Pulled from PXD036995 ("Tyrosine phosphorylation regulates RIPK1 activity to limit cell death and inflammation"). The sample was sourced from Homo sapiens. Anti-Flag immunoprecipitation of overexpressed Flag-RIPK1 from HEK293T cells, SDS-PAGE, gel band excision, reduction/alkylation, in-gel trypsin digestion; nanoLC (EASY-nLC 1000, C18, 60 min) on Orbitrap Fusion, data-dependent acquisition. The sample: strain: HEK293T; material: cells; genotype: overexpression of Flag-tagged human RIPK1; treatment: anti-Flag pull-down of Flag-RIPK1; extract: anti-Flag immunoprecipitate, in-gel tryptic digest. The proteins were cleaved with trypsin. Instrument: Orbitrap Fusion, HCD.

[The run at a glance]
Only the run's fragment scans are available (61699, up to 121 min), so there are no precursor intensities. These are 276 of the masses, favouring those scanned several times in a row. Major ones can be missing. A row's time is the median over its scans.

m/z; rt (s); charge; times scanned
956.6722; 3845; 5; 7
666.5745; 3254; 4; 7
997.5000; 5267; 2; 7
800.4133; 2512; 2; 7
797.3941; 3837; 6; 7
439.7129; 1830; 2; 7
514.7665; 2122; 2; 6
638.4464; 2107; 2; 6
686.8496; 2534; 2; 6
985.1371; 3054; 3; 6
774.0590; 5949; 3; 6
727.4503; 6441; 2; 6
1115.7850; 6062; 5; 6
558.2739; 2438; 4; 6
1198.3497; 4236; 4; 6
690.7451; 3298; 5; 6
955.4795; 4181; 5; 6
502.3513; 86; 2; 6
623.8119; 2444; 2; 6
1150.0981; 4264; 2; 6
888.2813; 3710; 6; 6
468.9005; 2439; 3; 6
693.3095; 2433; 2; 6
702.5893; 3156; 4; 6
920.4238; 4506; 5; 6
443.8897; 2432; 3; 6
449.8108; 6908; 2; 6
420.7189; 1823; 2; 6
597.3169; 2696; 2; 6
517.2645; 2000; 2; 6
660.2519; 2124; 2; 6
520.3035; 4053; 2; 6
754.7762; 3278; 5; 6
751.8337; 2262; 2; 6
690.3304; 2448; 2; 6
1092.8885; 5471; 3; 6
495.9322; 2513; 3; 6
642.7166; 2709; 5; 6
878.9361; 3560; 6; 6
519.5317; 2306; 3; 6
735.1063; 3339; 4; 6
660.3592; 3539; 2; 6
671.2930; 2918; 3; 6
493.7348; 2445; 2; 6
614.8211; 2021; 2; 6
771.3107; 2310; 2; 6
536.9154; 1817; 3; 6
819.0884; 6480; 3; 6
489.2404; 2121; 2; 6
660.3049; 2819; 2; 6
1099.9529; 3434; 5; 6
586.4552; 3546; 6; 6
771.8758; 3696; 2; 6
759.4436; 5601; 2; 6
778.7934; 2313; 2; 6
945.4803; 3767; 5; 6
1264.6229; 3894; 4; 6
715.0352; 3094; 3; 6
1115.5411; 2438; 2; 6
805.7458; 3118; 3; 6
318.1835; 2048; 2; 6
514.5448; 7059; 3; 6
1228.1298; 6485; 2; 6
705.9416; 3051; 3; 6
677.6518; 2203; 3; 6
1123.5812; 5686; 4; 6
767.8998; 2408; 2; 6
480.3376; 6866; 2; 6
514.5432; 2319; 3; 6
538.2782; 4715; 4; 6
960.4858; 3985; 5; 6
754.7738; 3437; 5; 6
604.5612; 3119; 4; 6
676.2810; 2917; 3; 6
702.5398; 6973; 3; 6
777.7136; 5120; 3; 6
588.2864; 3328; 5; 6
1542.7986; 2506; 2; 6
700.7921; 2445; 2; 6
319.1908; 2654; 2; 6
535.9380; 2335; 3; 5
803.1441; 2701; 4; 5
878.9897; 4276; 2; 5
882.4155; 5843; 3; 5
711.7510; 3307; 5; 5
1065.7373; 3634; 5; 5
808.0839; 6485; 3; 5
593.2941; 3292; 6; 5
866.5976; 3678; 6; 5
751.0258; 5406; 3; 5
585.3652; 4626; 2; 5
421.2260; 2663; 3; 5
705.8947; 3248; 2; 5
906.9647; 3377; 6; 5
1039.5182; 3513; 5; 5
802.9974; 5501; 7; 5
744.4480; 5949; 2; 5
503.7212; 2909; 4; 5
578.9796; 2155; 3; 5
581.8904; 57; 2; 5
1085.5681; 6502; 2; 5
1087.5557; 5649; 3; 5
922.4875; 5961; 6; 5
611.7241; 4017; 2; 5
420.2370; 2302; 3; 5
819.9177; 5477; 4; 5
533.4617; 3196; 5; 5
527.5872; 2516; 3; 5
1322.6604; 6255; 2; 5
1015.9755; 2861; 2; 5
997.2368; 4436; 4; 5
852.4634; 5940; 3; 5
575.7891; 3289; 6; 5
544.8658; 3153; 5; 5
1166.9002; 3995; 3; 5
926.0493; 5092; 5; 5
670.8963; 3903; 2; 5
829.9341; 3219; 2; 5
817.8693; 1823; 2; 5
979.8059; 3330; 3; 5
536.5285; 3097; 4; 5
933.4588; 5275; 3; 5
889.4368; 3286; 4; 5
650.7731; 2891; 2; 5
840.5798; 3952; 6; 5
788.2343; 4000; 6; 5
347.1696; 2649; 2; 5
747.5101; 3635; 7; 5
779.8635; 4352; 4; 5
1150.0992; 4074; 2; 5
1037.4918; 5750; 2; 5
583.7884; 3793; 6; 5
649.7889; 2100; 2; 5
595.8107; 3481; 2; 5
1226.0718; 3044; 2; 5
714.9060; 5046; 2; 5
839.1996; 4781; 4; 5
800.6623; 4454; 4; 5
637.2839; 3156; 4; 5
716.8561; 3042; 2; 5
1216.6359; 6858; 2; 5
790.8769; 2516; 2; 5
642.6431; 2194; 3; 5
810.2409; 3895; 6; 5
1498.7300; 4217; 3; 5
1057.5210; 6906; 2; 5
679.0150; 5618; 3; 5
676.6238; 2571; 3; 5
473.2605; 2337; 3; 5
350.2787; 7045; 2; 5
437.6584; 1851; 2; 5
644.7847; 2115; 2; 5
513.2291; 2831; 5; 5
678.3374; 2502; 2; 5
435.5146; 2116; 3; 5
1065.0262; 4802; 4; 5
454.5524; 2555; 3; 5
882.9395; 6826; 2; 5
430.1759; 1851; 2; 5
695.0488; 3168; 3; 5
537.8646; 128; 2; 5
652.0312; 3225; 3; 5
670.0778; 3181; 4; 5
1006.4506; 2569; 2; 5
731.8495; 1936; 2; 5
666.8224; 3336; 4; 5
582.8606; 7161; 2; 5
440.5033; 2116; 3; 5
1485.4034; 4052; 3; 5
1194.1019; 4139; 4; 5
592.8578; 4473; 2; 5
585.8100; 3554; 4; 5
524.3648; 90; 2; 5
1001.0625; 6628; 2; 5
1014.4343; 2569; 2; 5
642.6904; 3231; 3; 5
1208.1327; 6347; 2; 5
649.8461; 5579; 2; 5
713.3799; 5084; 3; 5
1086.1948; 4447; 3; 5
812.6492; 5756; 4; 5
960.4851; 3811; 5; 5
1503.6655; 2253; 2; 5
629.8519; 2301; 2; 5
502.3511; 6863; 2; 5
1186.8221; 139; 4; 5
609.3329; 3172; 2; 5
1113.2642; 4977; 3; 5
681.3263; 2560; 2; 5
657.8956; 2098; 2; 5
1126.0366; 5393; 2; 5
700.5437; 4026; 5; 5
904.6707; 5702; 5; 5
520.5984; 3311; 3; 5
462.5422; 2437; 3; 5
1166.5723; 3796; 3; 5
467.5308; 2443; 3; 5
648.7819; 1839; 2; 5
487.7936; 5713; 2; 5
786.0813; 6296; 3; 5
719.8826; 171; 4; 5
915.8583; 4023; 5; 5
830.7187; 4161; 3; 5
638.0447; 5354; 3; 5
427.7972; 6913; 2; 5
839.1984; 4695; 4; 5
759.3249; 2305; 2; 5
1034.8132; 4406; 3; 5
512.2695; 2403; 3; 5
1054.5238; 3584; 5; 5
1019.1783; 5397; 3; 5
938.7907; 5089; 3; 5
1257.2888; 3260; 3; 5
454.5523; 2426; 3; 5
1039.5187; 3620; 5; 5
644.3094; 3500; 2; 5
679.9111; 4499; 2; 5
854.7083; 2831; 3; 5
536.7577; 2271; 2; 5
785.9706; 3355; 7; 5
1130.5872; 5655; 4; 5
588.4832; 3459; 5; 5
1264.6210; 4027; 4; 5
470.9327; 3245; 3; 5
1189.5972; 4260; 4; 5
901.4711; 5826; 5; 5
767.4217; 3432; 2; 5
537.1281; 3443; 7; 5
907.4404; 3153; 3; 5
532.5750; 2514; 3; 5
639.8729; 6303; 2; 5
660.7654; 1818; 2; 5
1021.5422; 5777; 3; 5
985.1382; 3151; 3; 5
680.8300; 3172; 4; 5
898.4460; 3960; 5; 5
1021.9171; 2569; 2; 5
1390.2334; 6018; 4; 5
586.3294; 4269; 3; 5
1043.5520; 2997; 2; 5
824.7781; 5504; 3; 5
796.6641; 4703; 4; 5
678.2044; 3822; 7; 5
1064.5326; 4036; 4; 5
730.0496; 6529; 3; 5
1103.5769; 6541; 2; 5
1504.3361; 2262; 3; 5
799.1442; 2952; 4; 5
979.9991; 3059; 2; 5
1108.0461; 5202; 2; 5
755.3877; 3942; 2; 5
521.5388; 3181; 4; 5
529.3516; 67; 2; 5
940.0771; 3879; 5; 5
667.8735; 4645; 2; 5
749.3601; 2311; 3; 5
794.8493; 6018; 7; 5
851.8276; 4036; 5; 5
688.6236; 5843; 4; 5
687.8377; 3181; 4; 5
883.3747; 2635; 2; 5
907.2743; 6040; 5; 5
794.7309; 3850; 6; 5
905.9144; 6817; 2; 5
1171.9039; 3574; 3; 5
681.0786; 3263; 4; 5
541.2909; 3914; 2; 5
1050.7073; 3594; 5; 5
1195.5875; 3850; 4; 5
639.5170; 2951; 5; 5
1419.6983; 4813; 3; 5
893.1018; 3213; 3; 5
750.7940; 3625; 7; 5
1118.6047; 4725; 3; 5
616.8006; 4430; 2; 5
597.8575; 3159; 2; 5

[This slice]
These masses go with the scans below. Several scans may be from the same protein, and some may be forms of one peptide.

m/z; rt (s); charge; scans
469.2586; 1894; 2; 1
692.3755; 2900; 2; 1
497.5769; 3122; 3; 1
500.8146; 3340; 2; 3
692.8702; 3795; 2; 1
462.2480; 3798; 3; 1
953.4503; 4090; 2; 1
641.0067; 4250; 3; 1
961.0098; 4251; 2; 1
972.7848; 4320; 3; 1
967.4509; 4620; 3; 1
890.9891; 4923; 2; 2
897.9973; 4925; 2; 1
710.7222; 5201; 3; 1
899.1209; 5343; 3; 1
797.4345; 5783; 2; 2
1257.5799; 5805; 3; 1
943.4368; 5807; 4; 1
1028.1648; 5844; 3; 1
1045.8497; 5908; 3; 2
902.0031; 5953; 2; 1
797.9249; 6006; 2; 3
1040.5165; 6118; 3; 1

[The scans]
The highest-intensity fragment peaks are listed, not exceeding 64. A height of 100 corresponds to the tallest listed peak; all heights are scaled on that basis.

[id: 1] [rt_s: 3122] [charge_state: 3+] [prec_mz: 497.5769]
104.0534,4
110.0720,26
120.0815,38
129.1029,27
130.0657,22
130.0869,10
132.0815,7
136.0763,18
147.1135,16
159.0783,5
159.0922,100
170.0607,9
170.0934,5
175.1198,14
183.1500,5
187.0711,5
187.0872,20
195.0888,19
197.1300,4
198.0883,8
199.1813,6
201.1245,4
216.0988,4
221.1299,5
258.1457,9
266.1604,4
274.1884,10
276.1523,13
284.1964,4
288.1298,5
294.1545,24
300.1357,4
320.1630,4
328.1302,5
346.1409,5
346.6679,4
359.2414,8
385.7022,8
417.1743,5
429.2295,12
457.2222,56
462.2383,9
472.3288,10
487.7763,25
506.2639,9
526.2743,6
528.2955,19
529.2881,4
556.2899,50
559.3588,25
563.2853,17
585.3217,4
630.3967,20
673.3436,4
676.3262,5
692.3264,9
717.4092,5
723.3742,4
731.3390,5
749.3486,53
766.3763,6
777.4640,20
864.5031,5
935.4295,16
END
Fragment ions: y1 147.1135 | y3 462.2383 | y4 563.2853 | y5 692.3264 | y5(2+) 346.6679 | y6 749.3486 | y7 935.4295 | b2 195.0888 | b3 294.1545 | b4 457.2222 | b5 556.2899 | y1-H2O 129.1029 | y1-NH3 130.0869 | y2-H2O 258.1457 | y6-H2O 731.3390 | a3 266.1604 | a4 429.2295 | a5 528.2955 | internal-GE-CO 159.0783 | internal-GE 187.0711 | internal-GVY 320.1630 | immonium H 110.0720 | immonium Y 136.0763 | immonium W 159.0922
Peptide: HGVYVWGETWEK
Assignment confidence: very strong
Protein: Methylthioribulose-1-phosphate dehydratase (APIP, Q96GX9)
Looks chimeric with: QSFASLALR (2+), giving y1 175.1198 | b2 216.0988 | y3 359.2414 | y4 472.3288 | y5 559.3588 | y6 630.3967 | y7 777.4640 | y8 864.5031

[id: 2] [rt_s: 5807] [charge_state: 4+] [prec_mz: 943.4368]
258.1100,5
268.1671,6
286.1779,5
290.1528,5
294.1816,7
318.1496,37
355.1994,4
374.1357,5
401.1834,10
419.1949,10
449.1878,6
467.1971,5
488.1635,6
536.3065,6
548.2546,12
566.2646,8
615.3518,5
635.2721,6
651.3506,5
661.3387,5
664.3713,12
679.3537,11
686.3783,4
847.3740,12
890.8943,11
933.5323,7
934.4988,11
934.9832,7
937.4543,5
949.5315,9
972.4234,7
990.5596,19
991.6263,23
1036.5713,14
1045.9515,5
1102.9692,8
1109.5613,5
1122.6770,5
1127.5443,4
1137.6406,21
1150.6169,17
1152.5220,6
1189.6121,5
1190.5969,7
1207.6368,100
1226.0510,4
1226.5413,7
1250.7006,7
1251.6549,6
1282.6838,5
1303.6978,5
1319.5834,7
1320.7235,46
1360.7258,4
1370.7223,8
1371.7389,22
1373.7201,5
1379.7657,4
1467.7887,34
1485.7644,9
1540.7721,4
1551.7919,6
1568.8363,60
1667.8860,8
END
Fragment ions: y9 991.6263 | y10 1122.6770 | y11 1282.6838 | y13 1540.7721 | b4 488.1635
Peptide: NEEDIGAGDQGLM(+15.99)FGYATDETEEC(+57.02)MPLTIVLAHK
Assignment confidence: weak
Protein: S-adenosylmethionine synthase isoform type-2 (MAT2A, P31153), if the peptide is right

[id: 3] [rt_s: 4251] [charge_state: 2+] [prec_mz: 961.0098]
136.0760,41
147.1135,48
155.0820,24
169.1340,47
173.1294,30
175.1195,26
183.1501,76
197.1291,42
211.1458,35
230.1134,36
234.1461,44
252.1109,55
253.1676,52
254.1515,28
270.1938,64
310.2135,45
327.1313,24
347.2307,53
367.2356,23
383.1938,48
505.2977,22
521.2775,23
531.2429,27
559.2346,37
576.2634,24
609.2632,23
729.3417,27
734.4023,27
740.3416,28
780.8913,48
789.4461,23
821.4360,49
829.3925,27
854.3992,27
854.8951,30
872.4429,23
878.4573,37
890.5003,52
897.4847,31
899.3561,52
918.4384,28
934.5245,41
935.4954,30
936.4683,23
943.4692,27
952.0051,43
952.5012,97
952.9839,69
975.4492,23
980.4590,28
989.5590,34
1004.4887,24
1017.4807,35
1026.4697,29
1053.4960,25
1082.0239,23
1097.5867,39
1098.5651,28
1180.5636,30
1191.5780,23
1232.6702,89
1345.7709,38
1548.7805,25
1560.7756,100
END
Fragment ions: y1 147.1135 | y3 347.2307 | y9 789.4461 | y10 890.5003 | y11 989.5590 | y13 1232.6702 | y14 1345.7709 | b4 576.2634 | b4-NH3 559.2346 | b6-NH3 729.3417 | precursor-H2O(2+) 952.0051 | precursor-NH3(2+) 952.5012 | immonium Y 136.0760
Peptide: QFYHLGWVTGTGGGISLK
Assignment confidence: strong
Protein: Methylthioribulose-1-phosphate dehydratase (APIP, Q96GX9)

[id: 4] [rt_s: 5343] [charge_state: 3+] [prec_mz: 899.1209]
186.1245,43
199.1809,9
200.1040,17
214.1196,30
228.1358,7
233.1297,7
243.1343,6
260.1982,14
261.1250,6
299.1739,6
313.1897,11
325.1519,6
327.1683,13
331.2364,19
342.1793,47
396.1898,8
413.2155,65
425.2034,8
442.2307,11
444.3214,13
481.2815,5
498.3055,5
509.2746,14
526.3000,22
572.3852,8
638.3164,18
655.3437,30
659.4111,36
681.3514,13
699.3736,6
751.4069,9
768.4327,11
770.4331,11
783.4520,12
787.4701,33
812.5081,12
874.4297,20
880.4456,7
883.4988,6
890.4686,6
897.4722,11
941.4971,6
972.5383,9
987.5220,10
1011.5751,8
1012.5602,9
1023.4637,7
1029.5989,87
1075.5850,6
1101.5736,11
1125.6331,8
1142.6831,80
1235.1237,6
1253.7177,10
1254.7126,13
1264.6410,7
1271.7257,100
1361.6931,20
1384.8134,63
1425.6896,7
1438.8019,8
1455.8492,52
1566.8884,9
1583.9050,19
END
Fragment ions: y7 812.5081 | y8 972.5383 | y9 1101.5736 | y10 1264.6410 | y11 1361.6931 | y11(2+) 681.3514 | b8 1023.4637 | b7-H2O 874.4297
Peptide: VC(+57.02)VFKEEMPITPYEC(+57.02)PLLNSLR
Assignment confidence: strong
Protein: BTB/POZ domain-containing protein KCTD7 (KCTD7, Q96MP8)
Looks chimeric with: NVQALEIELQSQLALK (2+), giving b2 214.1196 | y2 260.1982 | y3 331.2364 | b3 342.1793 | b4 413.2155 | y4 444.3214 | b5 526.3000 | b6 655.3437 | y6 659.4111 | b7 768.4327 | y7 787.4701 | b8 897.4722 | y9 1029.5989 | y10 1142.6831 | y11 1271.7257 | y12 1384.8134 | y13 1455.8492 | y14 1583.9050

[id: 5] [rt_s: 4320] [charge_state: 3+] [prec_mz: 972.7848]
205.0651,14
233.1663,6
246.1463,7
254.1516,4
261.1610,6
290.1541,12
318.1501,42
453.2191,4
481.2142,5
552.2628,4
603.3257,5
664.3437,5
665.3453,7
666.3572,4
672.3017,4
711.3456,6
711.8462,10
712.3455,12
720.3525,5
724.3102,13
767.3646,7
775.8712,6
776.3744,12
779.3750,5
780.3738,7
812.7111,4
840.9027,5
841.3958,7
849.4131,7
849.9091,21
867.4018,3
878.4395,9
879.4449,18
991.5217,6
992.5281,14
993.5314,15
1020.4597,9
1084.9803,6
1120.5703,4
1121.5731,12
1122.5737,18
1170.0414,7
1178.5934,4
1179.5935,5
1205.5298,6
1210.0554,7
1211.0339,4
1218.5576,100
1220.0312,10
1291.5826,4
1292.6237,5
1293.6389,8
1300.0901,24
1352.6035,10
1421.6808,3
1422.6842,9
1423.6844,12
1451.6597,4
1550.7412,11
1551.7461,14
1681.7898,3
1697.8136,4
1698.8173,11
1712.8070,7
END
Fragment ions: y5 724.3102 | y16(2+) 1020.4597 | y17(2+) 1084.9803 | y19(2+) 1170.0414 | y20(2+) 1218.5576 | y21(2+) 1300.0901 | b2 205.0651 | b3 318.1501 | b4 481.2142 | y20-NH3(2+) 1210.0554 | y21-NH3(2+) 1291.5826 | b3-CH4SO 254.1516 | a3 290.1541 | a4 453.2191
Peptide: M(+15.99)GLYPGLEGFRPVEQC(+57.02)NLDYC(+57.02)PER
Assignment confidence: strong
Protein: Alpha-ketoglutarate-dependent dioxygenase alkB homolog 4 (ALKBH4, Q9NXW9)

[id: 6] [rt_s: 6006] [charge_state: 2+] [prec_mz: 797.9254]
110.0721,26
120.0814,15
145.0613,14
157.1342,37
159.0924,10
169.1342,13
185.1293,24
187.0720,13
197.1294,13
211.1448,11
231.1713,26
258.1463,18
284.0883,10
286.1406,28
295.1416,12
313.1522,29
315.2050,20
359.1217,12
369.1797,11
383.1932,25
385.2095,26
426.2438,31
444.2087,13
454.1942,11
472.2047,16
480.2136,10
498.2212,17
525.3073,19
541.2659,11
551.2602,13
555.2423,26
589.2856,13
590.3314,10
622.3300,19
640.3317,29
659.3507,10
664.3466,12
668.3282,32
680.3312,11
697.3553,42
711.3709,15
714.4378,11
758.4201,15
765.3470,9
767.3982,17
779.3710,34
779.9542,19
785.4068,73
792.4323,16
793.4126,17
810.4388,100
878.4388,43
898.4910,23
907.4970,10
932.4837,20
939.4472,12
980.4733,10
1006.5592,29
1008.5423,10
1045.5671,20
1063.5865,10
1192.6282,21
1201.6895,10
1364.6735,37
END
Fragment ions: y2 231.1713 | y6 589.2856 | y8 785.4068 | y9 898.4910 | b4 385.2095 | b7 697.3553 | b8 810.4388 | b9 907.4970 | b10 1006.5592 | b11 1063.5865 | b12 1192.6282 | b14 1364.6735 | y8-H2O 767.3982 | y10-H2O 1008.5423 | b7-NH3 680.3312 | b8-H2O 792.4323 | b8-NH3 793.4126 | b11-H2O 1045.5671 | internal-GLD 286.1406 | internal-PSQ-H2O 295.1416 | internal-PSQ 313.1522 | internal-GEN(+0.98)G 359.1217 | internal-GLDP 383.1932 | internal-PVGEN(+0.98) 498.2212 | internal-PVGEN(+0.98)G 555.2423
Peptide: VGLDPSQLPVGEN(+0.98)GIV
Assignment confidence: strong
Protein: Methylthioribulose-1-phosphate dehydratase (APIP, Q96GX9)

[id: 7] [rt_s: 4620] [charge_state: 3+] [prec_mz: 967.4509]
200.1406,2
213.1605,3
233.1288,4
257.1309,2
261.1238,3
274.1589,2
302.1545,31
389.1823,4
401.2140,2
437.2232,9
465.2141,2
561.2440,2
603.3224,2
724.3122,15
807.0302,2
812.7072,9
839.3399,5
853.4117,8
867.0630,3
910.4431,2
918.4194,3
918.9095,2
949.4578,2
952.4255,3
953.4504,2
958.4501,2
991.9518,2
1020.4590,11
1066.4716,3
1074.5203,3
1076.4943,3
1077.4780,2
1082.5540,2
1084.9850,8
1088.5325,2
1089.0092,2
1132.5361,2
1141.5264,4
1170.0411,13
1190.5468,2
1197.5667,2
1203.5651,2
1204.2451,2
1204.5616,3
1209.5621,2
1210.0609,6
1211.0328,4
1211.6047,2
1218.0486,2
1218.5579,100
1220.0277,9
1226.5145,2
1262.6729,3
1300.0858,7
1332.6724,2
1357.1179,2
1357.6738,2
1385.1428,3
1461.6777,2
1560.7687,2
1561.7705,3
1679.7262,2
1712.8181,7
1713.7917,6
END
Relative to scan 5, the neutral mass is about 16.00 Da lighter. The peaks in common include scan 5's y5, y16(2+), y17(2+), y19(2+), y20(2+) and y21(2+). Shifted by that mass: that scan's b3 to 302.1545, b4 to 465.2141.
Fragment ions: y3 401.2140 | y4 561.2440 | y5 724.3122 | y6 839.3399 | y7 952.4255 | y8 1066.4716 | y9 1226.5145 | y13 1679.7262 | y14(2+) 918.4194 | y15(2+) 991.9518 | y16(2+) 1020.4590 | y17(2+) 1084.9850 | y18(2+) 1141.5264 | y19(2+) 1170.0411 | y20(2+) 1218.5579 | y21(2+) 1300.0858 | y21(3+) 867.0630 | y23(2+) 1385.1428 | b3 302.1545 | b4 465.2141 | b19(2+) 1089.0092 | y18-H2O(2+) 1132.5361 | y20-H2O(2+) 1209.5621 | y20-NH3(2+) 1210.0609 | a3 274.1589 | a4 437.2232 | internal-YP-CO 233.1288 | internal-YP 261.1238
Peptide: MGLYPGLEGFRPVEQC(+57.02)NLDYC(+57.02)PER
Assignment confidence: very strong
Protein: Alpha-ketoglutarate-dependent dioxygenase alkB homolog 4 (ALKBH4, Q9NXW9)

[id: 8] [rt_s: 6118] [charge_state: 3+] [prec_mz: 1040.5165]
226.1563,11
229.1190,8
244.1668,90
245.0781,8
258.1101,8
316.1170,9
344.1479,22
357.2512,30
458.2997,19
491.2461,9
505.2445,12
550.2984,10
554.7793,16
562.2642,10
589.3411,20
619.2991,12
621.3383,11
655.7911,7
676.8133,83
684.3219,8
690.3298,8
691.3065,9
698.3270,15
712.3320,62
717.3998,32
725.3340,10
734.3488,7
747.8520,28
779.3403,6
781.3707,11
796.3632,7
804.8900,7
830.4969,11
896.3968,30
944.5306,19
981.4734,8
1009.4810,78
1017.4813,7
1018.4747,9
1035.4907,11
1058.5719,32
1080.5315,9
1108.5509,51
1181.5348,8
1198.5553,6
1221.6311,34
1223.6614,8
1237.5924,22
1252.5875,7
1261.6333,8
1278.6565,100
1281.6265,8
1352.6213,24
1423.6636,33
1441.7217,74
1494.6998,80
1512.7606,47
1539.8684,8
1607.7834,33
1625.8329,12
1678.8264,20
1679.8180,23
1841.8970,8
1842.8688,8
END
Fragment ions: y2 244.1668 | y3 357.2512 | y4 458.2997 | y5 589.3411 | y6 717.3998 | y8 944.5306 | y9 1058.5719 | y10 1221.6311 | y11 1278.6565 | y12 1441.7217 | y13 1512.7606 | y14 1625.8329 | b5 550.2984 | b6 621.3383 | b7 781.3707 | b8 896.3968 | b9 1009.4810 | b9(2+) 505.2445 | b10 1108.5509 | b10(2+) 554.7793 | b11 1237.5924 | b11(2+) 619.2991 | b12 1352.6213 | b12(2+) 676.8133 | b13 1423.6636 | b13(2+) 712.3320 | b14 1494.6998 | b14(2+) 747.8520 | b15 1607.7834 | b16 1678.8264 | b17 1841.8970 | y2-H2O 226.1563 | y11-NH3 1261.6333 | internal-DI 229.1190 | internal-ED 245.0781 | internal-DAA 258.1101 | internal-EDA 316.1170 | internal-VED 344.1479 | b16 13C 1679.8180
Peptide: ADIIHAC(+57.02)DIVEDAAIAYGYNNIQMTLPK
Assignment confidence: very strong
Protein: Phenylalanine--tRNA ligase beta subunit (FARSB, Q9NSD9)

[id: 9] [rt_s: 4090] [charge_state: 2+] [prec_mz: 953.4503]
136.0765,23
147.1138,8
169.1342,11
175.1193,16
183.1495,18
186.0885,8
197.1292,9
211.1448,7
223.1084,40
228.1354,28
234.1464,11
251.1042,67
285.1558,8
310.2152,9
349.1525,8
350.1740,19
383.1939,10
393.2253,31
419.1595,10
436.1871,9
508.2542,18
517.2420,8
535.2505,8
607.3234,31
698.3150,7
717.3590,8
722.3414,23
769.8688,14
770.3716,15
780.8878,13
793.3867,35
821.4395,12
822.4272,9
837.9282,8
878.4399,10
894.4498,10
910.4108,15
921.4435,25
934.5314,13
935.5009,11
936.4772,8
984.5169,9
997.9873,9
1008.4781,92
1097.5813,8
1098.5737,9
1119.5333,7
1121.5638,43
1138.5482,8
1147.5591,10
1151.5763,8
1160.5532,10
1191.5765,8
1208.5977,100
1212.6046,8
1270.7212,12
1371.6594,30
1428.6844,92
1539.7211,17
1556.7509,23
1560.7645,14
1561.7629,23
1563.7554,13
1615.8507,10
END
Fragment ions: y1 175.1193 | y3 393.2253 | y4 508.2542 | y5 607.3234 | y6 722.3414 | y7 793.3867 | y8 921.4435 | y9 1008.4781 | y10 1121.5638 | y11 1208.5977 | y12 1371.6594 | y13 1428.6844 | y14 1556.7509 | b2 251.1042 | b3 350.1740 | b5 535.2505 | b6 698.3150 | y11-NH3 1191.5765 | y14-NH3 1539.7211 | y14-H2O(2+) 769.8688 | b5-H2O 517.2420 | a2 223.1084 | internal-QG 186.0885 | internal-VQ 228.1354 | internal-VQG 285.1558 | internal-QGY 349.1525 | internal-QGYS 436.1871 | immonium Y 136.0765 | y14-H2O(2+) 13C 770.3716
Peptide: SYVQGYSLSQADVDAFR
Assignment confidence: strong
Protein: Isoform 3 of Cysteine--tRNA ligase, cytoplasmic (CARS1, P49589-3)

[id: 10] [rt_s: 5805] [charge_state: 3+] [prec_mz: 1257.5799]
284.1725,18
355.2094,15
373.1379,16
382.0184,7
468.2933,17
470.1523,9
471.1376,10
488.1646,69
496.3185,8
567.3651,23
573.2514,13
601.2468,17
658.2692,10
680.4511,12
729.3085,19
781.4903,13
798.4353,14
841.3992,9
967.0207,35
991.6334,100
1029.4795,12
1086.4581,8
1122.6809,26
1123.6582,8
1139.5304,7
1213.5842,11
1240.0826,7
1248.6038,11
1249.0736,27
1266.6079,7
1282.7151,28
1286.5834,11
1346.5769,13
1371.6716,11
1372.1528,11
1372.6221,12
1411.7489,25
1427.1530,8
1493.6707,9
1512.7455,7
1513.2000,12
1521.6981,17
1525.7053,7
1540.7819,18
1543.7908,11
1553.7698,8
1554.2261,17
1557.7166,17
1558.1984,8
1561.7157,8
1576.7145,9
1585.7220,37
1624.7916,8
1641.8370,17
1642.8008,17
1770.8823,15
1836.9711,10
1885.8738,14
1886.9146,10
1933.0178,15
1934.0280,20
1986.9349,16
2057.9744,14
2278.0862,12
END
Fragment ions: y2 284.1725 | y3 355.2094 | y4 468.2933 | y5 567.3651 | y6 680.4511 | y7 781.4903 | y9 991.6334 | y9(2+) 496.3185 | y10 1122.6809 | y11 1282.7151 | y12 1411.7489 | y13 1540.7819 | y14 1641.8370 | y15 1770.8823 | y16 1885.8738 | y17 1986.9349 | y18 2057.9744 | y18(2+) 1029.4795 | y20 2278.0862 | y20(2+) 1139.5304 | y22(2+) 1286.5834 | y24(2+) 1371.6716 | y27(2+) 1521.6981 | y29(2+) 1585.7220 | b3 373.1379 | b4 488.1646 | b5 601.2468 | b6 658.2692 | b7 729.3085 | b13 1346.5769 | y14-NH3 1624.7916 | y25-NH3(2+) 1427.1530 | y27-NH3(2+) 1513.2000 | y29-H2O(2+) 1576.7145 | b4-H2O 470.1523 | b4-NH3 471.1376 | a5 573.2514
Peptide: NEEDIGAGDQGLM(+15.99)FGYATDETEEC(+57.02)MPLTIVLAHK
Assignment confidence: very strong
Protein: S-adenosylmethionine synthase isoform type-2 (MAT2A, P31153)

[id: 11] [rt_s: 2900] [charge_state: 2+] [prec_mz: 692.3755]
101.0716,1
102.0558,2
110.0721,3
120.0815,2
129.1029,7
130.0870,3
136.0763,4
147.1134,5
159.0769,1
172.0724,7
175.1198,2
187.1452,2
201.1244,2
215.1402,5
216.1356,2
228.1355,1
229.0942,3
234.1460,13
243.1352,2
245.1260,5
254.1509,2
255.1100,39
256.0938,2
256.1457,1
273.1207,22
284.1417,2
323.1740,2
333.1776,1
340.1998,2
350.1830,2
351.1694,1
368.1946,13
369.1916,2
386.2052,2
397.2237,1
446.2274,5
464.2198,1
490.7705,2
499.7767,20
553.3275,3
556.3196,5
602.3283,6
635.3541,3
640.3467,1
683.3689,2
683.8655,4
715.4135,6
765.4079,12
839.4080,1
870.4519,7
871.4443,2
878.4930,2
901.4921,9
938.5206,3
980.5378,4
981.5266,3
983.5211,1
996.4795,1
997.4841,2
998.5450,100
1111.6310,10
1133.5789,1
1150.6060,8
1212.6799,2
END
Fragment ions: y1 147.1134 | y2 234.1460 | y4 446.2274 | y5 602.3283 | y6 715.4135 | y7 901.4921 | y8 998.5450 | y8(2+) 499.7767 | y9 1111.6310 | y9(2+) 556.3196 | y10 1212.6799 | y11(2+) 635.3541 | b2 172.0724 | b3 273.1207 | b4 386.2052 | b8 938.5206 | b10 1150.6060 | y1-H2O 129.1029 | y1-NH3 130.0870 | y2-H2O 216.1356 | y8-H2O 980.5378 | y8-NH3 981.5266 | y8-H2O(2+) 490.7705 | b3-H2O 255.1100 | b3-NH3 256.0938 | b4-H2O 368.1946 | b10-NH3 1133.5789 | a3 245.1260 | precursor-H2O(2+) 683.3689 | precursor-NH3(2+) 683.8655 | internal-GT 159.0769 | internal-TL-CO 187.1452 | internal-TL 215.1402 | internal-PW-CO 256.1457 | internal-PW 284.1417 | internal-RPD 369.1916 | internal-LPW 397.2237 | internal-PWLR 553.3275 | internal-PWLRPD 765.4079
Peptide: NGTLPWLRPDSK
Assignment confidence: very strong
Protein: S-adenosylmethionine synthase isoform type-2 (MAT2A, P31153)

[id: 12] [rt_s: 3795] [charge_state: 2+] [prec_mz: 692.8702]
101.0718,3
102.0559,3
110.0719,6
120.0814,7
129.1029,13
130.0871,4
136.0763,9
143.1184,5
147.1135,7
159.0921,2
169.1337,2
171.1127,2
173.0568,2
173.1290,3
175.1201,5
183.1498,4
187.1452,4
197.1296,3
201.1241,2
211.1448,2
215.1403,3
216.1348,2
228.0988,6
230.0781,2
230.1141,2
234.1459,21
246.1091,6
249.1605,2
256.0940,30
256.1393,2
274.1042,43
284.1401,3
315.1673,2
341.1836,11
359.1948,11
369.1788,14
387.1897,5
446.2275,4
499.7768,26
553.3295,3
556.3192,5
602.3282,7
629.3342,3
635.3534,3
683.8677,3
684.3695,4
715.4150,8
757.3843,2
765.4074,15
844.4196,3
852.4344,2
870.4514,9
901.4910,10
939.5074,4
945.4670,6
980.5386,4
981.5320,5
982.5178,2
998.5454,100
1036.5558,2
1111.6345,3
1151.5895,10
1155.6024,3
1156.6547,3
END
Compared with scan 11, the neutral mass is about 0.99 Da heavier. The peaks in common include that scan's y5, y6, y7, y8, y8(2+), y9, y9(2+) and y11(2+). Shifted by that mass: scan 11's b2 to 173.0568, b3 to 274.1042, b4 to 387.1897, b8 to 939.5074, b10 to 1151.5895.
Fragment ions: y1 147.1135 | y2 234.1459 | y4 446.2275 | y5 602.3282 | y6 715.4150 | y7 901.4910 | y8 998.5454 | y8(2+) 499.7768 | y9 1111.6345 | y9(2+) 556.3192 | y11(2+) 635.3534 | b2 173.0568 | b3 274.1042 | b4 387.1897 | b8 939.5074 | b9 1036.5558 | b10 1151.5895 | y1-H2O 129.1029 | y1-NH3 130.0871 | y2-H2O 216.1348 | y8-H2O 980.5386 | b3-H2O 256.0940 | b4-H2O 369.1788 | a3 246.1091 | a4 359.1948 | precursor-H2O(2+) 683.8677 | internal-LP-CO 183.1498 | internal-TL-CO 187.1452 | internal-TL-H2O 197.1296 | internal-LP 211.1448 | internal-TL 215.1403 | internal-PW 284.1401 | internal-PWLR 553.3295 | internal-PWLRPD 765.4074 | immonium W 159.0921 | precursor-H2O(2+) 13C 684.3695
Peptide: N(+0.98)GTLPWLRPDSK
Assignment confidence: very strong
Protein: S-adenosylmethionine synthase isoform type-2 (MAT2A, P31153)

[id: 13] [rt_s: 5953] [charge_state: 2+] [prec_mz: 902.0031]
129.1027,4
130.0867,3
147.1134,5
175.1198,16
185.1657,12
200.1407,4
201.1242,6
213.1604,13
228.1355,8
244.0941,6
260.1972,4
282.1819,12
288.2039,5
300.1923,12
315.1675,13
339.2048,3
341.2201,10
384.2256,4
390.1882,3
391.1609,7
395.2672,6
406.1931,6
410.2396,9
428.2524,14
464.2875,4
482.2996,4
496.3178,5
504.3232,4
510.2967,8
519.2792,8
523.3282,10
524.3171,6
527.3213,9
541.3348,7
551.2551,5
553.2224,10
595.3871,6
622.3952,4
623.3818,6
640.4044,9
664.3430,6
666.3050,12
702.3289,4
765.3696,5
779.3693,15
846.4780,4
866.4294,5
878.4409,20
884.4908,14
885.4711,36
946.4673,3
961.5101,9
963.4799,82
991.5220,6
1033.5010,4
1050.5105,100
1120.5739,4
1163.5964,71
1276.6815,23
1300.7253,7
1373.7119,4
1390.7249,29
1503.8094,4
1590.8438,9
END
Fragment ions: y1 175.1198 | y4 553.2224 | y5 666.3050 | y7 866.4294 | y8 963.4799 | y9 1050.5105 | y10 1163.5964 | y11 1276.6815 | y12 1390.7249 | y13 1503.8094 | y14 1590.8438 | b2 213.1604 | b3 300.1923 | b5 527.3213 | b6 640.4044 | b3-H2O 282.1819 | b4-H2O 395.2672 | b5-NH3 510.2967 | b6-H2O 622.3952 | b6-NH3 623.3818 | a2 185.1657 | internal-LN-CO 200.1407 | internal-SL 201.1242 | internal-LN 228.1355 | internal-SLN 315.1675 | internal-LNL 341.2201 | internal-SLNL 428.2524
Peptide: LVSLNLLSPTVLSMC(+57.02)R
Assignment confidence: very strong
Protein: Alpha-ketoglutarate-dependent dioxygenase alkB homolog 4 (ALKBH4, Q9NXW9)

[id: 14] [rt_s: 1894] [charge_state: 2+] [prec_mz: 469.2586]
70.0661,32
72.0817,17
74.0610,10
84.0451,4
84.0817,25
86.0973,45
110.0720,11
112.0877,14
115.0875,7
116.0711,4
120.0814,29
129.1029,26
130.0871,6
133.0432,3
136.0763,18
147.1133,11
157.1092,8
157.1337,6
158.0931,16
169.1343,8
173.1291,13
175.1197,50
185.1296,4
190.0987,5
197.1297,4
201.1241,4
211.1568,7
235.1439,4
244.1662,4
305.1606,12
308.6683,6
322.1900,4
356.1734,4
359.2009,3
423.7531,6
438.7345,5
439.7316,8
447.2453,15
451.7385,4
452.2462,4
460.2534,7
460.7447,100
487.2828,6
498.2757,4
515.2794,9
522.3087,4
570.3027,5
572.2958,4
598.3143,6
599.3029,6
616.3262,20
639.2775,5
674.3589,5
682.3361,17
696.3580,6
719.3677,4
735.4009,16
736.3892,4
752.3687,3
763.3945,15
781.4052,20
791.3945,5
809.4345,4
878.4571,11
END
Fragment ions: y1 175.1197 | y2 322.1900 | y4 522.3087 | y5 682.3361 | y6 781.4052 | b4 515.2794 | b5 616.3262 | b5(2+) 308.6683 | b6 763.3945 | y1-H2O 157.1092 | y1-NH3 158.0931 | y2-NH3 305.1606 | b5-H2O 598.3143 | b5-NH3 599.3029 | a4 487.2828 | a6 735.4009 | precursor-H2O(2+) 460.2534 | precursor-NH3(2+) 460.7447 | internal-VT-CO 173.1291 | internal-VT 201.1241 | immonium V 72.0817 | immonium T 74.0610 | immonium R-NH3 112.0877 | immonium F 120.0814 | immonium C(cam) 133.0432
Peptide: RVC(+57.02)VTFR
Assignment confidence: very strong
Protein: Alpha-ketoglutarate-dependent dioxygenase alkB homolog 4 (ALKBH4, Q9NXW9)

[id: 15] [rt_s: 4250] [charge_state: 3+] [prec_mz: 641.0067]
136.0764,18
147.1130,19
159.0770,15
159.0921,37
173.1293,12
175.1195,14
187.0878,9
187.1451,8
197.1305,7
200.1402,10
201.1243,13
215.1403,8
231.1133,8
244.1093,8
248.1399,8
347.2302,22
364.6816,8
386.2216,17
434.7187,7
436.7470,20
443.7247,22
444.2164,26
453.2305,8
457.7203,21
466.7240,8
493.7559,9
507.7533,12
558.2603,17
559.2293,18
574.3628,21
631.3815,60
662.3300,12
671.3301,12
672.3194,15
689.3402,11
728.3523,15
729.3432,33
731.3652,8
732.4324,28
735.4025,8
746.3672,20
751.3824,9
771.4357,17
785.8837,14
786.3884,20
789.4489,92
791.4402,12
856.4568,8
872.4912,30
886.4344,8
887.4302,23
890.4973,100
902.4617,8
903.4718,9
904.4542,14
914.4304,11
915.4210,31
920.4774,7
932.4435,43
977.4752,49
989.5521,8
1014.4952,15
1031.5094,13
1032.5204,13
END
The same neutral mass as scan 3, at another charge and at about the same time. Shared peaks include scan 3's y1, y3, y9, y10 and y11.
Fragment ions: y1 147.1130 | y3 347.2302 | y6 574.3628 | y7 631.3815 | y8 732.4324 | y9 789.4489 | y10 890.4973 | y11 989.5521 | b5 689.3402 | b6 746.3672 | b7 932.4435 | b7(2+) 466.7240 | b8 1031.5094 | y9-H2O 771.4357 | y9-H2O(2+) 386.2216 | y10-H2O 872.4912 | y10-H2O(2+) 436.7470 | b4-NH3 559.2293 | b5-H2O 671.3301 | b5-NH3 672.3194 | b6-H2O 728.3523 | b6-NH3 729.3432 | b6-H2O(2+) 364.6816 | b7-H2O 914.4304 | b7-NH3 915.4210 | b7-H2O(2+) 457.7203 | b8-NH3 1014.4952 | b8-NH3(2+) 507.7533 | b9-NH3(2+) 558.2603 | a2 248.1399 | a7 904.4542 | internal-TG 159.0770 | internal-VT-CO 173.1293 | internal-VT 201.1243 | internal-GW 244.1093 | immonium Y 136.0764 | immonium W 159.0921 | b8 13C 1032.5204
Peptide: QFYHLGWVTGTGGGISLK
Assignment confidence: very strong
Protein: Methylthioribulose-1-phosphate dehydratase (APIP, Q96GX9)

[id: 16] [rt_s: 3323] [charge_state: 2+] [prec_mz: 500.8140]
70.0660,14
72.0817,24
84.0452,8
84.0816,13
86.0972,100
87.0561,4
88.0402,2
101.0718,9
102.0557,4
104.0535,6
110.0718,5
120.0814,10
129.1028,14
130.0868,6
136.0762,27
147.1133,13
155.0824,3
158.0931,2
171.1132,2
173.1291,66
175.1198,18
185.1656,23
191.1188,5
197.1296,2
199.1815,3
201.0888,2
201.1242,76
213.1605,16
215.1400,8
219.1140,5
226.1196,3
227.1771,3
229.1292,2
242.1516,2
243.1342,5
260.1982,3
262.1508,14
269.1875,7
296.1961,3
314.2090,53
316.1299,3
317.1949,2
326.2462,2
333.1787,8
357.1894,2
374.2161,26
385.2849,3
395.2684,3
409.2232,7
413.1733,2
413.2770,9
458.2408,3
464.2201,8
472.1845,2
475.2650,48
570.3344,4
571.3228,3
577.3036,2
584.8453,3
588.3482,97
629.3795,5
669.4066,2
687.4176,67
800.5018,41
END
Fragment ions: y1 175.1198 | y3 317.1949 | y4 374.2161 | y5 475.2650 | y6 588.3482 | y7 687.4176 | y8 800.5018 | b2 201.1242 | b3 314.2090 | b4 413.2770 | y1-NH3 158.0931 | y2-NH3 229.1292 | y4-NH3 357.1894 | y5-NH3 458.2408 | y6-H2O 570.3344 | y6-NH3 571.3228 | y7-H2O 669.4066 | b3-H2O 296.1961 | b4-H2O 395.2684 | a2 173.1291 | a4 385.2849 | internal-LV-CO 185.1656 | internal-LT-H2O 197.1296 | internal-LL-CO 199.1815 | internal-LV 213.1605 | internal-LT 215.1400 | internal-LL 227.1771 | internal-LLV 326.2462 | immonium V 72.0817 | immonium L/I 86.0972
Peptide: SLLVLTGAAR
Assignment confidence: very strong
Protein: Alpha-ketoglutarate-dependent dioxygenase alkB homolog 4 (ALKBH4, Q9NXW9)

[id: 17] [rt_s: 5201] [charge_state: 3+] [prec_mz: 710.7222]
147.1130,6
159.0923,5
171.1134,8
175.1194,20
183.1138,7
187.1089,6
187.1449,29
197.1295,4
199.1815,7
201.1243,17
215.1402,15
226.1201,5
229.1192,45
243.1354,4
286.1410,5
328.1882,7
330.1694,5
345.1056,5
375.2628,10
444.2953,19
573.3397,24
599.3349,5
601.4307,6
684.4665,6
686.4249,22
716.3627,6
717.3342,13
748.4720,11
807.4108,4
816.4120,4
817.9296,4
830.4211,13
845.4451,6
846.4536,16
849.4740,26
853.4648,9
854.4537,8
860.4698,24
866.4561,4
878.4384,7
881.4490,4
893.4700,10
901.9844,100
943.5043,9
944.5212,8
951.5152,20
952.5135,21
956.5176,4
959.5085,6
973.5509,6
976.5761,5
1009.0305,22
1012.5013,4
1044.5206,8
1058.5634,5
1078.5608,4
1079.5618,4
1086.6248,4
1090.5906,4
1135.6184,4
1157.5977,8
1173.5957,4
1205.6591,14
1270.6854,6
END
Fragment ions: y1 175.1194 | y4 444.2953 | y5 573.3397 | y6 686.4249 | y7 860.4698 | y8 973.5509 | y9 1086.6248 | y13(2+) 817.9296 | y14(2+) 853.4648 | y15(2+) 901.9844 | y16(2+) 951.5152 | y17(2+) 1009.0305 | b2 229.1192 | b3 328.1882 | b9 1044.5206 | b10 1157.5977 | b11 1270.6854 | y8-NH3 956.5176 | y15-NH3(2+) 893.4700 | a2 201.1243 | internal-GL 171.1134 | internal-VP 197.1295 | internal-LE-CO 215.1402 | internal-LE 243.1354 | internal-PANRYD 717.3342
Peptide: IDVPANRYDLLC(+71.04)LEGLVR
Assignment confidence: strong
Protein: Phenylalanine--tRNA ligase beta subunit (FARSB, Q9NSD9)

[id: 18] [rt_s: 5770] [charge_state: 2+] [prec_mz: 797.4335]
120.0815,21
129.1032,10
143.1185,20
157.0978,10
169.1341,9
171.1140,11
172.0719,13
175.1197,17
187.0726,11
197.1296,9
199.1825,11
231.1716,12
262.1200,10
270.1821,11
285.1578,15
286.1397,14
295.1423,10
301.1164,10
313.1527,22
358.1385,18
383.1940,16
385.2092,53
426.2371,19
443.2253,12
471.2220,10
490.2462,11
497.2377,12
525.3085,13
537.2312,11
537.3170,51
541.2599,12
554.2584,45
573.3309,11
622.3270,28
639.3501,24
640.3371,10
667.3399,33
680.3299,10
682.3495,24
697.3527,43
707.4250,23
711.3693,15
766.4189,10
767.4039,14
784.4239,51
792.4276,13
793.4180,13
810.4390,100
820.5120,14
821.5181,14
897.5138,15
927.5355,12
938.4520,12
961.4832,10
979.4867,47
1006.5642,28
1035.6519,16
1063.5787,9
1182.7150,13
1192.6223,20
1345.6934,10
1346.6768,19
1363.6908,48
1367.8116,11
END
Against scan 6, this peptide measures about 0.98 Da lighter. Recurring here: scan 6's b4, b7, b8, b10, b11, b12 and y2. Shifted by that mass: that scan's b14 to 1363.6908, y8 to 784.4239, y9 to 897.5138.
Fragment ions: y2 231.1716 | y8 784.4239 | y9 897.5138 | b2 157.0978 | b3 270.1821 | b4 385.2092 | b7 697.3527 | b8 810.4390 | b10 1006.5642 | b11 1063.5787 | b12 1192.6223 | b14 1363.6908 | y8-H2O 766.4189 | y8-NH3 767.4039 | b7-NH3 680.3299 | b8-H2O 792.4276 | b8-NH3 793.4180 | b14-H2O 1345.6934 | b14-NH3 1346.6768 | a2 129.1032 | internal-NGI 285.1578 | internal-GLD 286.1397 | internal-PSQ-H2O 295.1423 | internal-GEN 301.1164 | internal-PSQ 313.1527 | internal-GENG 358.1385 | internal-GLDP 383.1940 | internal-PSQL 426.2371 | internal-PVGEN 497.2377 | internal-PVGENG 554.2584
Peptide: VGLDPSQLPVGENGIV
Assignment confidence: very strong
Protein: Methylthioribulose-1-phosphate dehydratase (APIP, Q96GX9)

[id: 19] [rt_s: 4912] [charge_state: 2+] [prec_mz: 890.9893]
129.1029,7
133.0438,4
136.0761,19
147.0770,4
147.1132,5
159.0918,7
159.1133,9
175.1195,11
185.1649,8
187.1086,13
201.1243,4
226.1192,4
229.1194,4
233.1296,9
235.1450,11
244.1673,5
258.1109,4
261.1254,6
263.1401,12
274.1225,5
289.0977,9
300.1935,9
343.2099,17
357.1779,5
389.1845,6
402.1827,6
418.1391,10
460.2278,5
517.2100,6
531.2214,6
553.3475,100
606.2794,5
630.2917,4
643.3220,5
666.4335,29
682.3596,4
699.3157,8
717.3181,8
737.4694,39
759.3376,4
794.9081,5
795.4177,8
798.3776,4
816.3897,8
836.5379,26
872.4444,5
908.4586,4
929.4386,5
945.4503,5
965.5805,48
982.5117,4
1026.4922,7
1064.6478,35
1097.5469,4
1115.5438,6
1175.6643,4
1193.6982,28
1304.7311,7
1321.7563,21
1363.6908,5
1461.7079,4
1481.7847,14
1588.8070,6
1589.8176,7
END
Fragment ions: y1 175.1195 | y3 343.2099 | y5 553.3475 | y6 666.4335 | y7 737.4694 | y8 836.5379 | y9 965.5805 | y10 1064.6478 | y11 1193.6982 | y12 1321.7563 | y13 1481.7847 | b2 187.1086 | b3 300.1935 | b4 460.2278 | b6 717.3181 | b7 816.3897 | b10 1115.5438 | y12-NH3 1304.7311 | b6-H2O 699.3157 | b7-H2O 798.3776 | b9-H2O 1026.4922 | b15-NH3 1589.8176 | a2 159.1133 | internal-EV-CO 201.1243 | internal-EV 229.1194 | internal-QE 258.1109 | internal-LC(+57.02) 274.1225 | internal-C(+57.02)Q 289.0977 | internal-QEV 357.1779 | internal-LC(+57.02)Q 402.1827 | internal-C(+57.02)QE 418.1391 | internal-C(+57.02)QEV 517.2100 | internal-LC(+57.02)QE 531.2214 | immonium C(cam) 133.0438
Peptide: SVLC(+57.02)QEVEVAIPLPAR
Assignment confidence: very strong
Protein: Alpha-ketoglutarate-dependent dioxygenase alkB homolog 4 (ALKBH4, Q9NXW9)

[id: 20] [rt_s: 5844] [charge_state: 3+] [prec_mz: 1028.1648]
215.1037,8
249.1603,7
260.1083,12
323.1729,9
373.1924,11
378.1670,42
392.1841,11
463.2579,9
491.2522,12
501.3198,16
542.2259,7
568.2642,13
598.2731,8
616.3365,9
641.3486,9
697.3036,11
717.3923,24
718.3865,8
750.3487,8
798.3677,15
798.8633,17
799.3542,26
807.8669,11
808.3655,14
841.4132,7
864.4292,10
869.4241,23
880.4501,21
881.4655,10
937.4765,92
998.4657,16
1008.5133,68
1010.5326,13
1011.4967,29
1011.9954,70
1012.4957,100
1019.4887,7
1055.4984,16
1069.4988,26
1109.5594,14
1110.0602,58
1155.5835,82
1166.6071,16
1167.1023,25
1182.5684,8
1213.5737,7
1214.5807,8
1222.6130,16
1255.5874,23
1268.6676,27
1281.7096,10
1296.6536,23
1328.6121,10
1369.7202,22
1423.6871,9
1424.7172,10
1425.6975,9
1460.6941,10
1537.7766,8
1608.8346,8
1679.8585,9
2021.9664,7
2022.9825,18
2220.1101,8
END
Fragment ions: y4 501.3198 | y5 616.3365 | y6 717.3923 | y7 880.4501 | y8 937.4765 | y9 1008.5133 | y10 1155.5835 | y11 1268.6676 | y12 1369.7202 | b2 215.1037 | b6 697.3036 | b9 998.4657 | b10 1069.4988 | b11 1255.5874 | y14-NH3 1537.7766 | y26-H2O(2+) 1425.6975 | internal-PPQ 323.1729
Peptide: AE(+14.02)PPQC(+57.02)TSLAWSADGQTLFAGYTDNLVR
Assignment confidence: strong
Protein: Small ribosomal subunit protein RACK1 (RACK1, P63244)

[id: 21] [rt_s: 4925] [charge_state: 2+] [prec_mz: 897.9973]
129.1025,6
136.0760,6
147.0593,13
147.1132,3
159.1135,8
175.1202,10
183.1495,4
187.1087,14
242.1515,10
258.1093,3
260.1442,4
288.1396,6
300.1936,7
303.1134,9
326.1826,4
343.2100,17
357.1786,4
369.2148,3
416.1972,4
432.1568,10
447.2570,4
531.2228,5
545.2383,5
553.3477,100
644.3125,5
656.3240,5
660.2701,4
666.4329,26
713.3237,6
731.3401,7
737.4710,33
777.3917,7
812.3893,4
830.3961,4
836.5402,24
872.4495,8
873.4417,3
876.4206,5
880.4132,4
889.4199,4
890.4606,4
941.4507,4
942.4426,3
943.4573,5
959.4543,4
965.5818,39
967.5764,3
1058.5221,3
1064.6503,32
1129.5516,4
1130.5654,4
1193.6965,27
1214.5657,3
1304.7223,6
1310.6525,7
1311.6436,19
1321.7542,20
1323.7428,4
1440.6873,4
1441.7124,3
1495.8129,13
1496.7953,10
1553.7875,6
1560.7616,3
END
Relative to scan 19, the neutral mass is about 14.02 Da heavier. Recurring here: that scan's y5, y6, y7, y8, y9, y10, y11 and y12. Shifted by that mass: scan 19's b6 to 731.3401, b10 to 1129.5516, y13 to 1495.8129.
Fragment ions: y1 175.1202 | y3 343.2100 | y5 553.3477 | y6 666.4329 | y7 737.4710 | y8 836.5402 | y9 965.5818 | y10 1064.6503 | y11 1193.6965 | y12 1321.7542 | y13 1495.8129 | b2 187.1087 | b3 300.1936 | b6 731.3401 | b8 959.4543 | b9 1058.5221 | b10 1129.5516 | y3-NH3 326.1826 | y12-NH3 1304.7223 | b8-H2O 941.4507 | a2 159.1135 | internal-QE 258.1093 | internal-LC(+71.04)-CO 260.1442 | internal-LC(+71.04) 288.1396 | internal-C(+71.04)Q 303.1134 | internal-QEV 357.1786 | internal-LC(+71.04)Q 416.1972 | internal-C(+71.04)QE 432.1568 | internal-C(+71.04)QEV 531.2228 | internal-LC(+71.04)QE 545.2383
Peptide: SVLC(+71.04)QEVEVAIPLPAR
Assignment confidence: strong
Protein: Alpha-ketoglutarate-dependent dioxygenase alkB homolog 4 (ALKBH4, Q9NXW9)

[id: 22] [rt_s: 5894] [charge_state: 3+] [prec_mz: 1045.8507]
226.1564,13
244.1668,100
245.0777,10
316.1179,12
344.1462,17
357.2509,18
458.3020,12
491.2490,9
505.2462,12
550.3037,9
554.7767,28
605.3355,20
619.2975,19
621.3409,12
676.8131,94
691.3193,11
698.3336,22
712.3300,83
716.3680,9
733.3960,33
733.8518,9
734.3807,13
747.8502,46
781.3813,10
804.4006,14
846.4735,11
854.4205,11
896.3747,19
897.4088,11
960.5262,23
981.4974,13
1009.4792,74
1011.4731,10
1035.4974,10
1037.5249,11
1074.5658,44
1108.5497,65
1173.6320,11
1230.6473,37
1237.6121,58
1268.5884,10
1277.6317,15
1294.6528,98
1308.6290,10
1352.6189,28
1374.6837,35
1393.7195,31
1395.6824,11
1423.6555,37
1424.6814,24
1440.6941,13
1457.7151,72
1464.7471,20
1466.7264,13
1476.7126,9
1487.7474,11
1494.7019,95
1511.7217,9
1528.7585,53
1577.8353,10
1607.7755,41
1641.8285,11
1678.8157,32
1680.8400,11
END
Compared with scan 8, the neutral mass is about 16.00 Da heavier. The peaks in common include that scan's b13(2+), b14, b14(2+), b15, b16, y2, y3 and y4. Moved by the same mass: that scan's y5 to 605.3355, y6 to 733.3960, y8 to 960.5262, y9 to 1074.5658, y11 to 1294.6528.
Fragment ions: y2 244.1668 | y3 357.2509 | y4 458.3020 | y5 605.3355 | y6 733.3960 | y7 846.4735 | y8 960.5262 | y9 1074.5658 | y11 1294.6528 | y12 1457.7151 | y13 1528.7585 | y14 1641.8285 | b5 550.3037 | b6 621.3409 | b7 781.3813 | b9 1009.4792 | b9(2+) 505.2462 | b10 1108.5497 | b10(2+) 554.7767 | b11 1237.6121 | b11(2+) 619.2975 | b12 1352.6189 | b12(2+) 676.8131 | b13 1423.6555 | b13(2+) 712.3300 | b14 1494.7019 | b14(2+) 747.8502 | b15 1607.7755 | b15(2+) 804.4006 | b16 1678.8157 | y2-H2O 226.1564 | y6-NH3 716.3680 | y10-CH4SO 1173.6320 | y11-CH4SO 1230.6473 | y11-NH3 1277.6317 | y12-CH4SO 1393.7195 | y12-NH3 1440.6941 | y13-CH4SO 1464.7471 | y13-NH3 1511.7217 | y14-CH4SO 1577.8353 | y26-NH3(2+) 1466.7264 | internal-ED 245.0777 | internal-EDA 316.1179 | internal-VED 344.1462
Peptide: ADIIHAC(+57.02)DIVEDAAIAYGYNNIQM(+15.99)TLPK
Assignment confidence: very strong
Protein: Phenylalanine--tRNA ligase beta subunit (FARSB, Q9NSD9)

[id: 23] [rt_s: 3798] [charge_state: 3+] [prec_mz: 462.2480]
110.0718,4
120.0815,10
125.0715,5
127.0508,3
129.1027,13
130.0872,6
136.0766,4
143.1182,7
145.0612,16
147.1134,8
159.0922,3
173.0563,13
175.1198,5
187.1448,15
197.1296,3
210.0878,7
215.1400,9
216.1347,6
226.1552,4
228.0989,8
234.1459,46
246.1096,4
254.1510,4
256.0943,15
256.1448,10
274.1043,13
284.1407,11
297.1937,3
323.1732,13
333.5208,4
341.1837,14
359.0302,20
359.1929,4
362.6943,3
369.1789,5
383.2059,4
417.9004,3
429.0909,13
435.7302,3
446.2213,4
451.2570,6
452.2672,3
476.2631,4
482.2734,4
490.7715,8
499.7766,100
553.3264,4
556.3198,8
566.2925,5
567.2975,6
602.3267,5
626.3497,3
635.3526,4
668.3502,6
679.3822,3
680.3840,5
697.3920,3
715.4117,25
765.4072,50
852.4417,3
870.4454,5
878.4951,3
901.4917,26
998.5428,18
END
The same neutral mass as scan 12, in a different charge state and at about the same time. Recurring here: scan 12's y4, y5, y6, y7, y8, y8(2+), y9(2+) and y11(2+).
Fragment ions: y1 147.1134 | y2 234.1459 | y4 446.2213 | y5 602.3267 | y6 715.4117 | y7 901.4917 | y8 998.5428 | y8(2+) 499.7766 | y9(2+) 556.3198 | y11(2+) 635.3526 | b2 173.0563 | b3 274.1043 | y1-H2O 129.1027 | y1-NH3 130.0872 | y2-H2O 216.1347 | y8-H2O(2+) 490.7715 | y11-H2O(2+) 626.3497 | b3-H2O 256.0943 | b4-H2O 369.1789 | b10-H2O(2+) 567.2975 | a2 145.0612 | a3 246.1096 | internal-TL-CO 187.1448 | internal-TL-H2O 197.1296 | internal-TL 215.1400 | internal-PW-CO 256.1448 | internal-PW 284.1407 | internal-LRPD 482.2734 | internal-PWLR 553.3264 | internal-PWLRPD 765.4072 | immonium W 159.0922
Peptide: N(+0.98)GTLPWLRPDSK
Assignment confidence: very strong
Protein: S-adenosylmethionine synthase isoform type-2 (MAT2A, P31153)

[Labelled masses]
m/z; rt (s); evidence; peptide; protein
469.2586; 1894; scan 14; RVC(+57.02)VTFR; ALKBH4
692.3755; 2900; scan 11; NGTLPWLRPDSK; MAT2A
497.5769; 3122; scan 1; HGVYVWGETWEK; APIP
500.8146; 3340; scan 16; SLLVLTGAAR; ALKBH4
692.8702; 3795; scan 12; N(+0.98)GTLPWLRPDSK; MAT2A
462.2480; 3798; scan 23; N(+0.98)GTLPWLRPDSK; MAT2A
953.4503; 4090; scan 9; SYVQGYSLSQADVDAFR; CARS1
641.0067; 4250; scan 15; QFYHLGWVTGTGGGISLK; APIP
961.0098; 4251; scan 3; QFYHLGWVTGTGGGISLK; APIP
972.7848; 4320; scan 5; M(+15.99)GLYPGLEGFRPVEQC(+57.02)NLDYC(+57.02)PER; ALKBH4
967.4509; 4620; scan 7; MGLYPGLEGFRPVEQC(+57.02)NLDYC(+57.02)PER; ALKBH4
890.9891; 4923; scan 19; SVLC(+57.02)QEVEVAIPLPAR; ALKBH4
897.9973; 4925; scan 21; SVLC(+71.04)QEVEVAIPLPAR; ALKBH4
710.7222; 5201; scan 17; IDVPANRYDLLC(+71.04)LEGLVR; FARSB
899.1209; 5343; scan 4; VC(+57.02)VFKEEMPITPYEC(+57.02)PLLNSLR; KCTD7
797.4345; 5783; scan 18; VGLDPSQLPVGENGIV; APIP
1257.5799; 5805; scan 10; NEEDIGAGDQGLM(+15.99)FGYATDETEEC(+57.02)MPLTIVLAHK; MAT2A
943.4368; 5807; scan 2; NEEDIGAGDQGLM(+15.99)FGYATDETEEC(+57.02)MPLTIVLAHK (uncertain); MAT2A, if the peptide is right
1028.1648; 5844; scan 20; AE(+14.02)PPQC(+57.02)TSLAWSADGQTLFAGYTDNLVR; RACK1
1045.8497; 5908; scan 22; ADIIHAC(+57.02)DIVEDAAIAYGYNNIQM(+15.99)TLPK; FARSB
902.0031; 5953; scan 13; LVSLNLLSPTVLSMC(+57.02)R; ALKBH4
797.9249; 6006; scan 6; VGLDPSQLPVGEN(+0.98)GIV; APIP
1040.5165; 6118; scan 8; ADIIHAC(+57.02)DIVEDAAIAYGYNNIQMTLPK; FARSB

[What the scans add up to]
- Scans 1, 3, 6, 15 and 18: 3 peptides of Methylthioribulose-1-phosphate dehydratase (APIP, Q96GX9). These scans cover residues 34-51, 195-206 and 227-242 of its 242 residues.
- Scans 5, 7, 13, 14, 16, 19 and 21: 5 peptides of Alpha-ketoglutarate-dependent dioxygenase alkB homolog 4 (ALKBH4, Q9NXW9). These scans cover residues 139-162, 180-195, 224-249 and 265-271 of its 302 residues.
- Scans 8, 17 and 22: 2 peptides of Phenylalanine--tRNA ligase beta subunit (FARSB, Q9NSD9). These scans cover residues 65-82 and 356-383 of its 589 residues.
- Scans 10, 11, 12 and 23: 2 peptides of S-adenosylmethionine synthase isoform type-2 (MAT2A, P31153). These scans cover residues 126-159 and 170-181 of its 395 residues. Scan 2 may belong here too.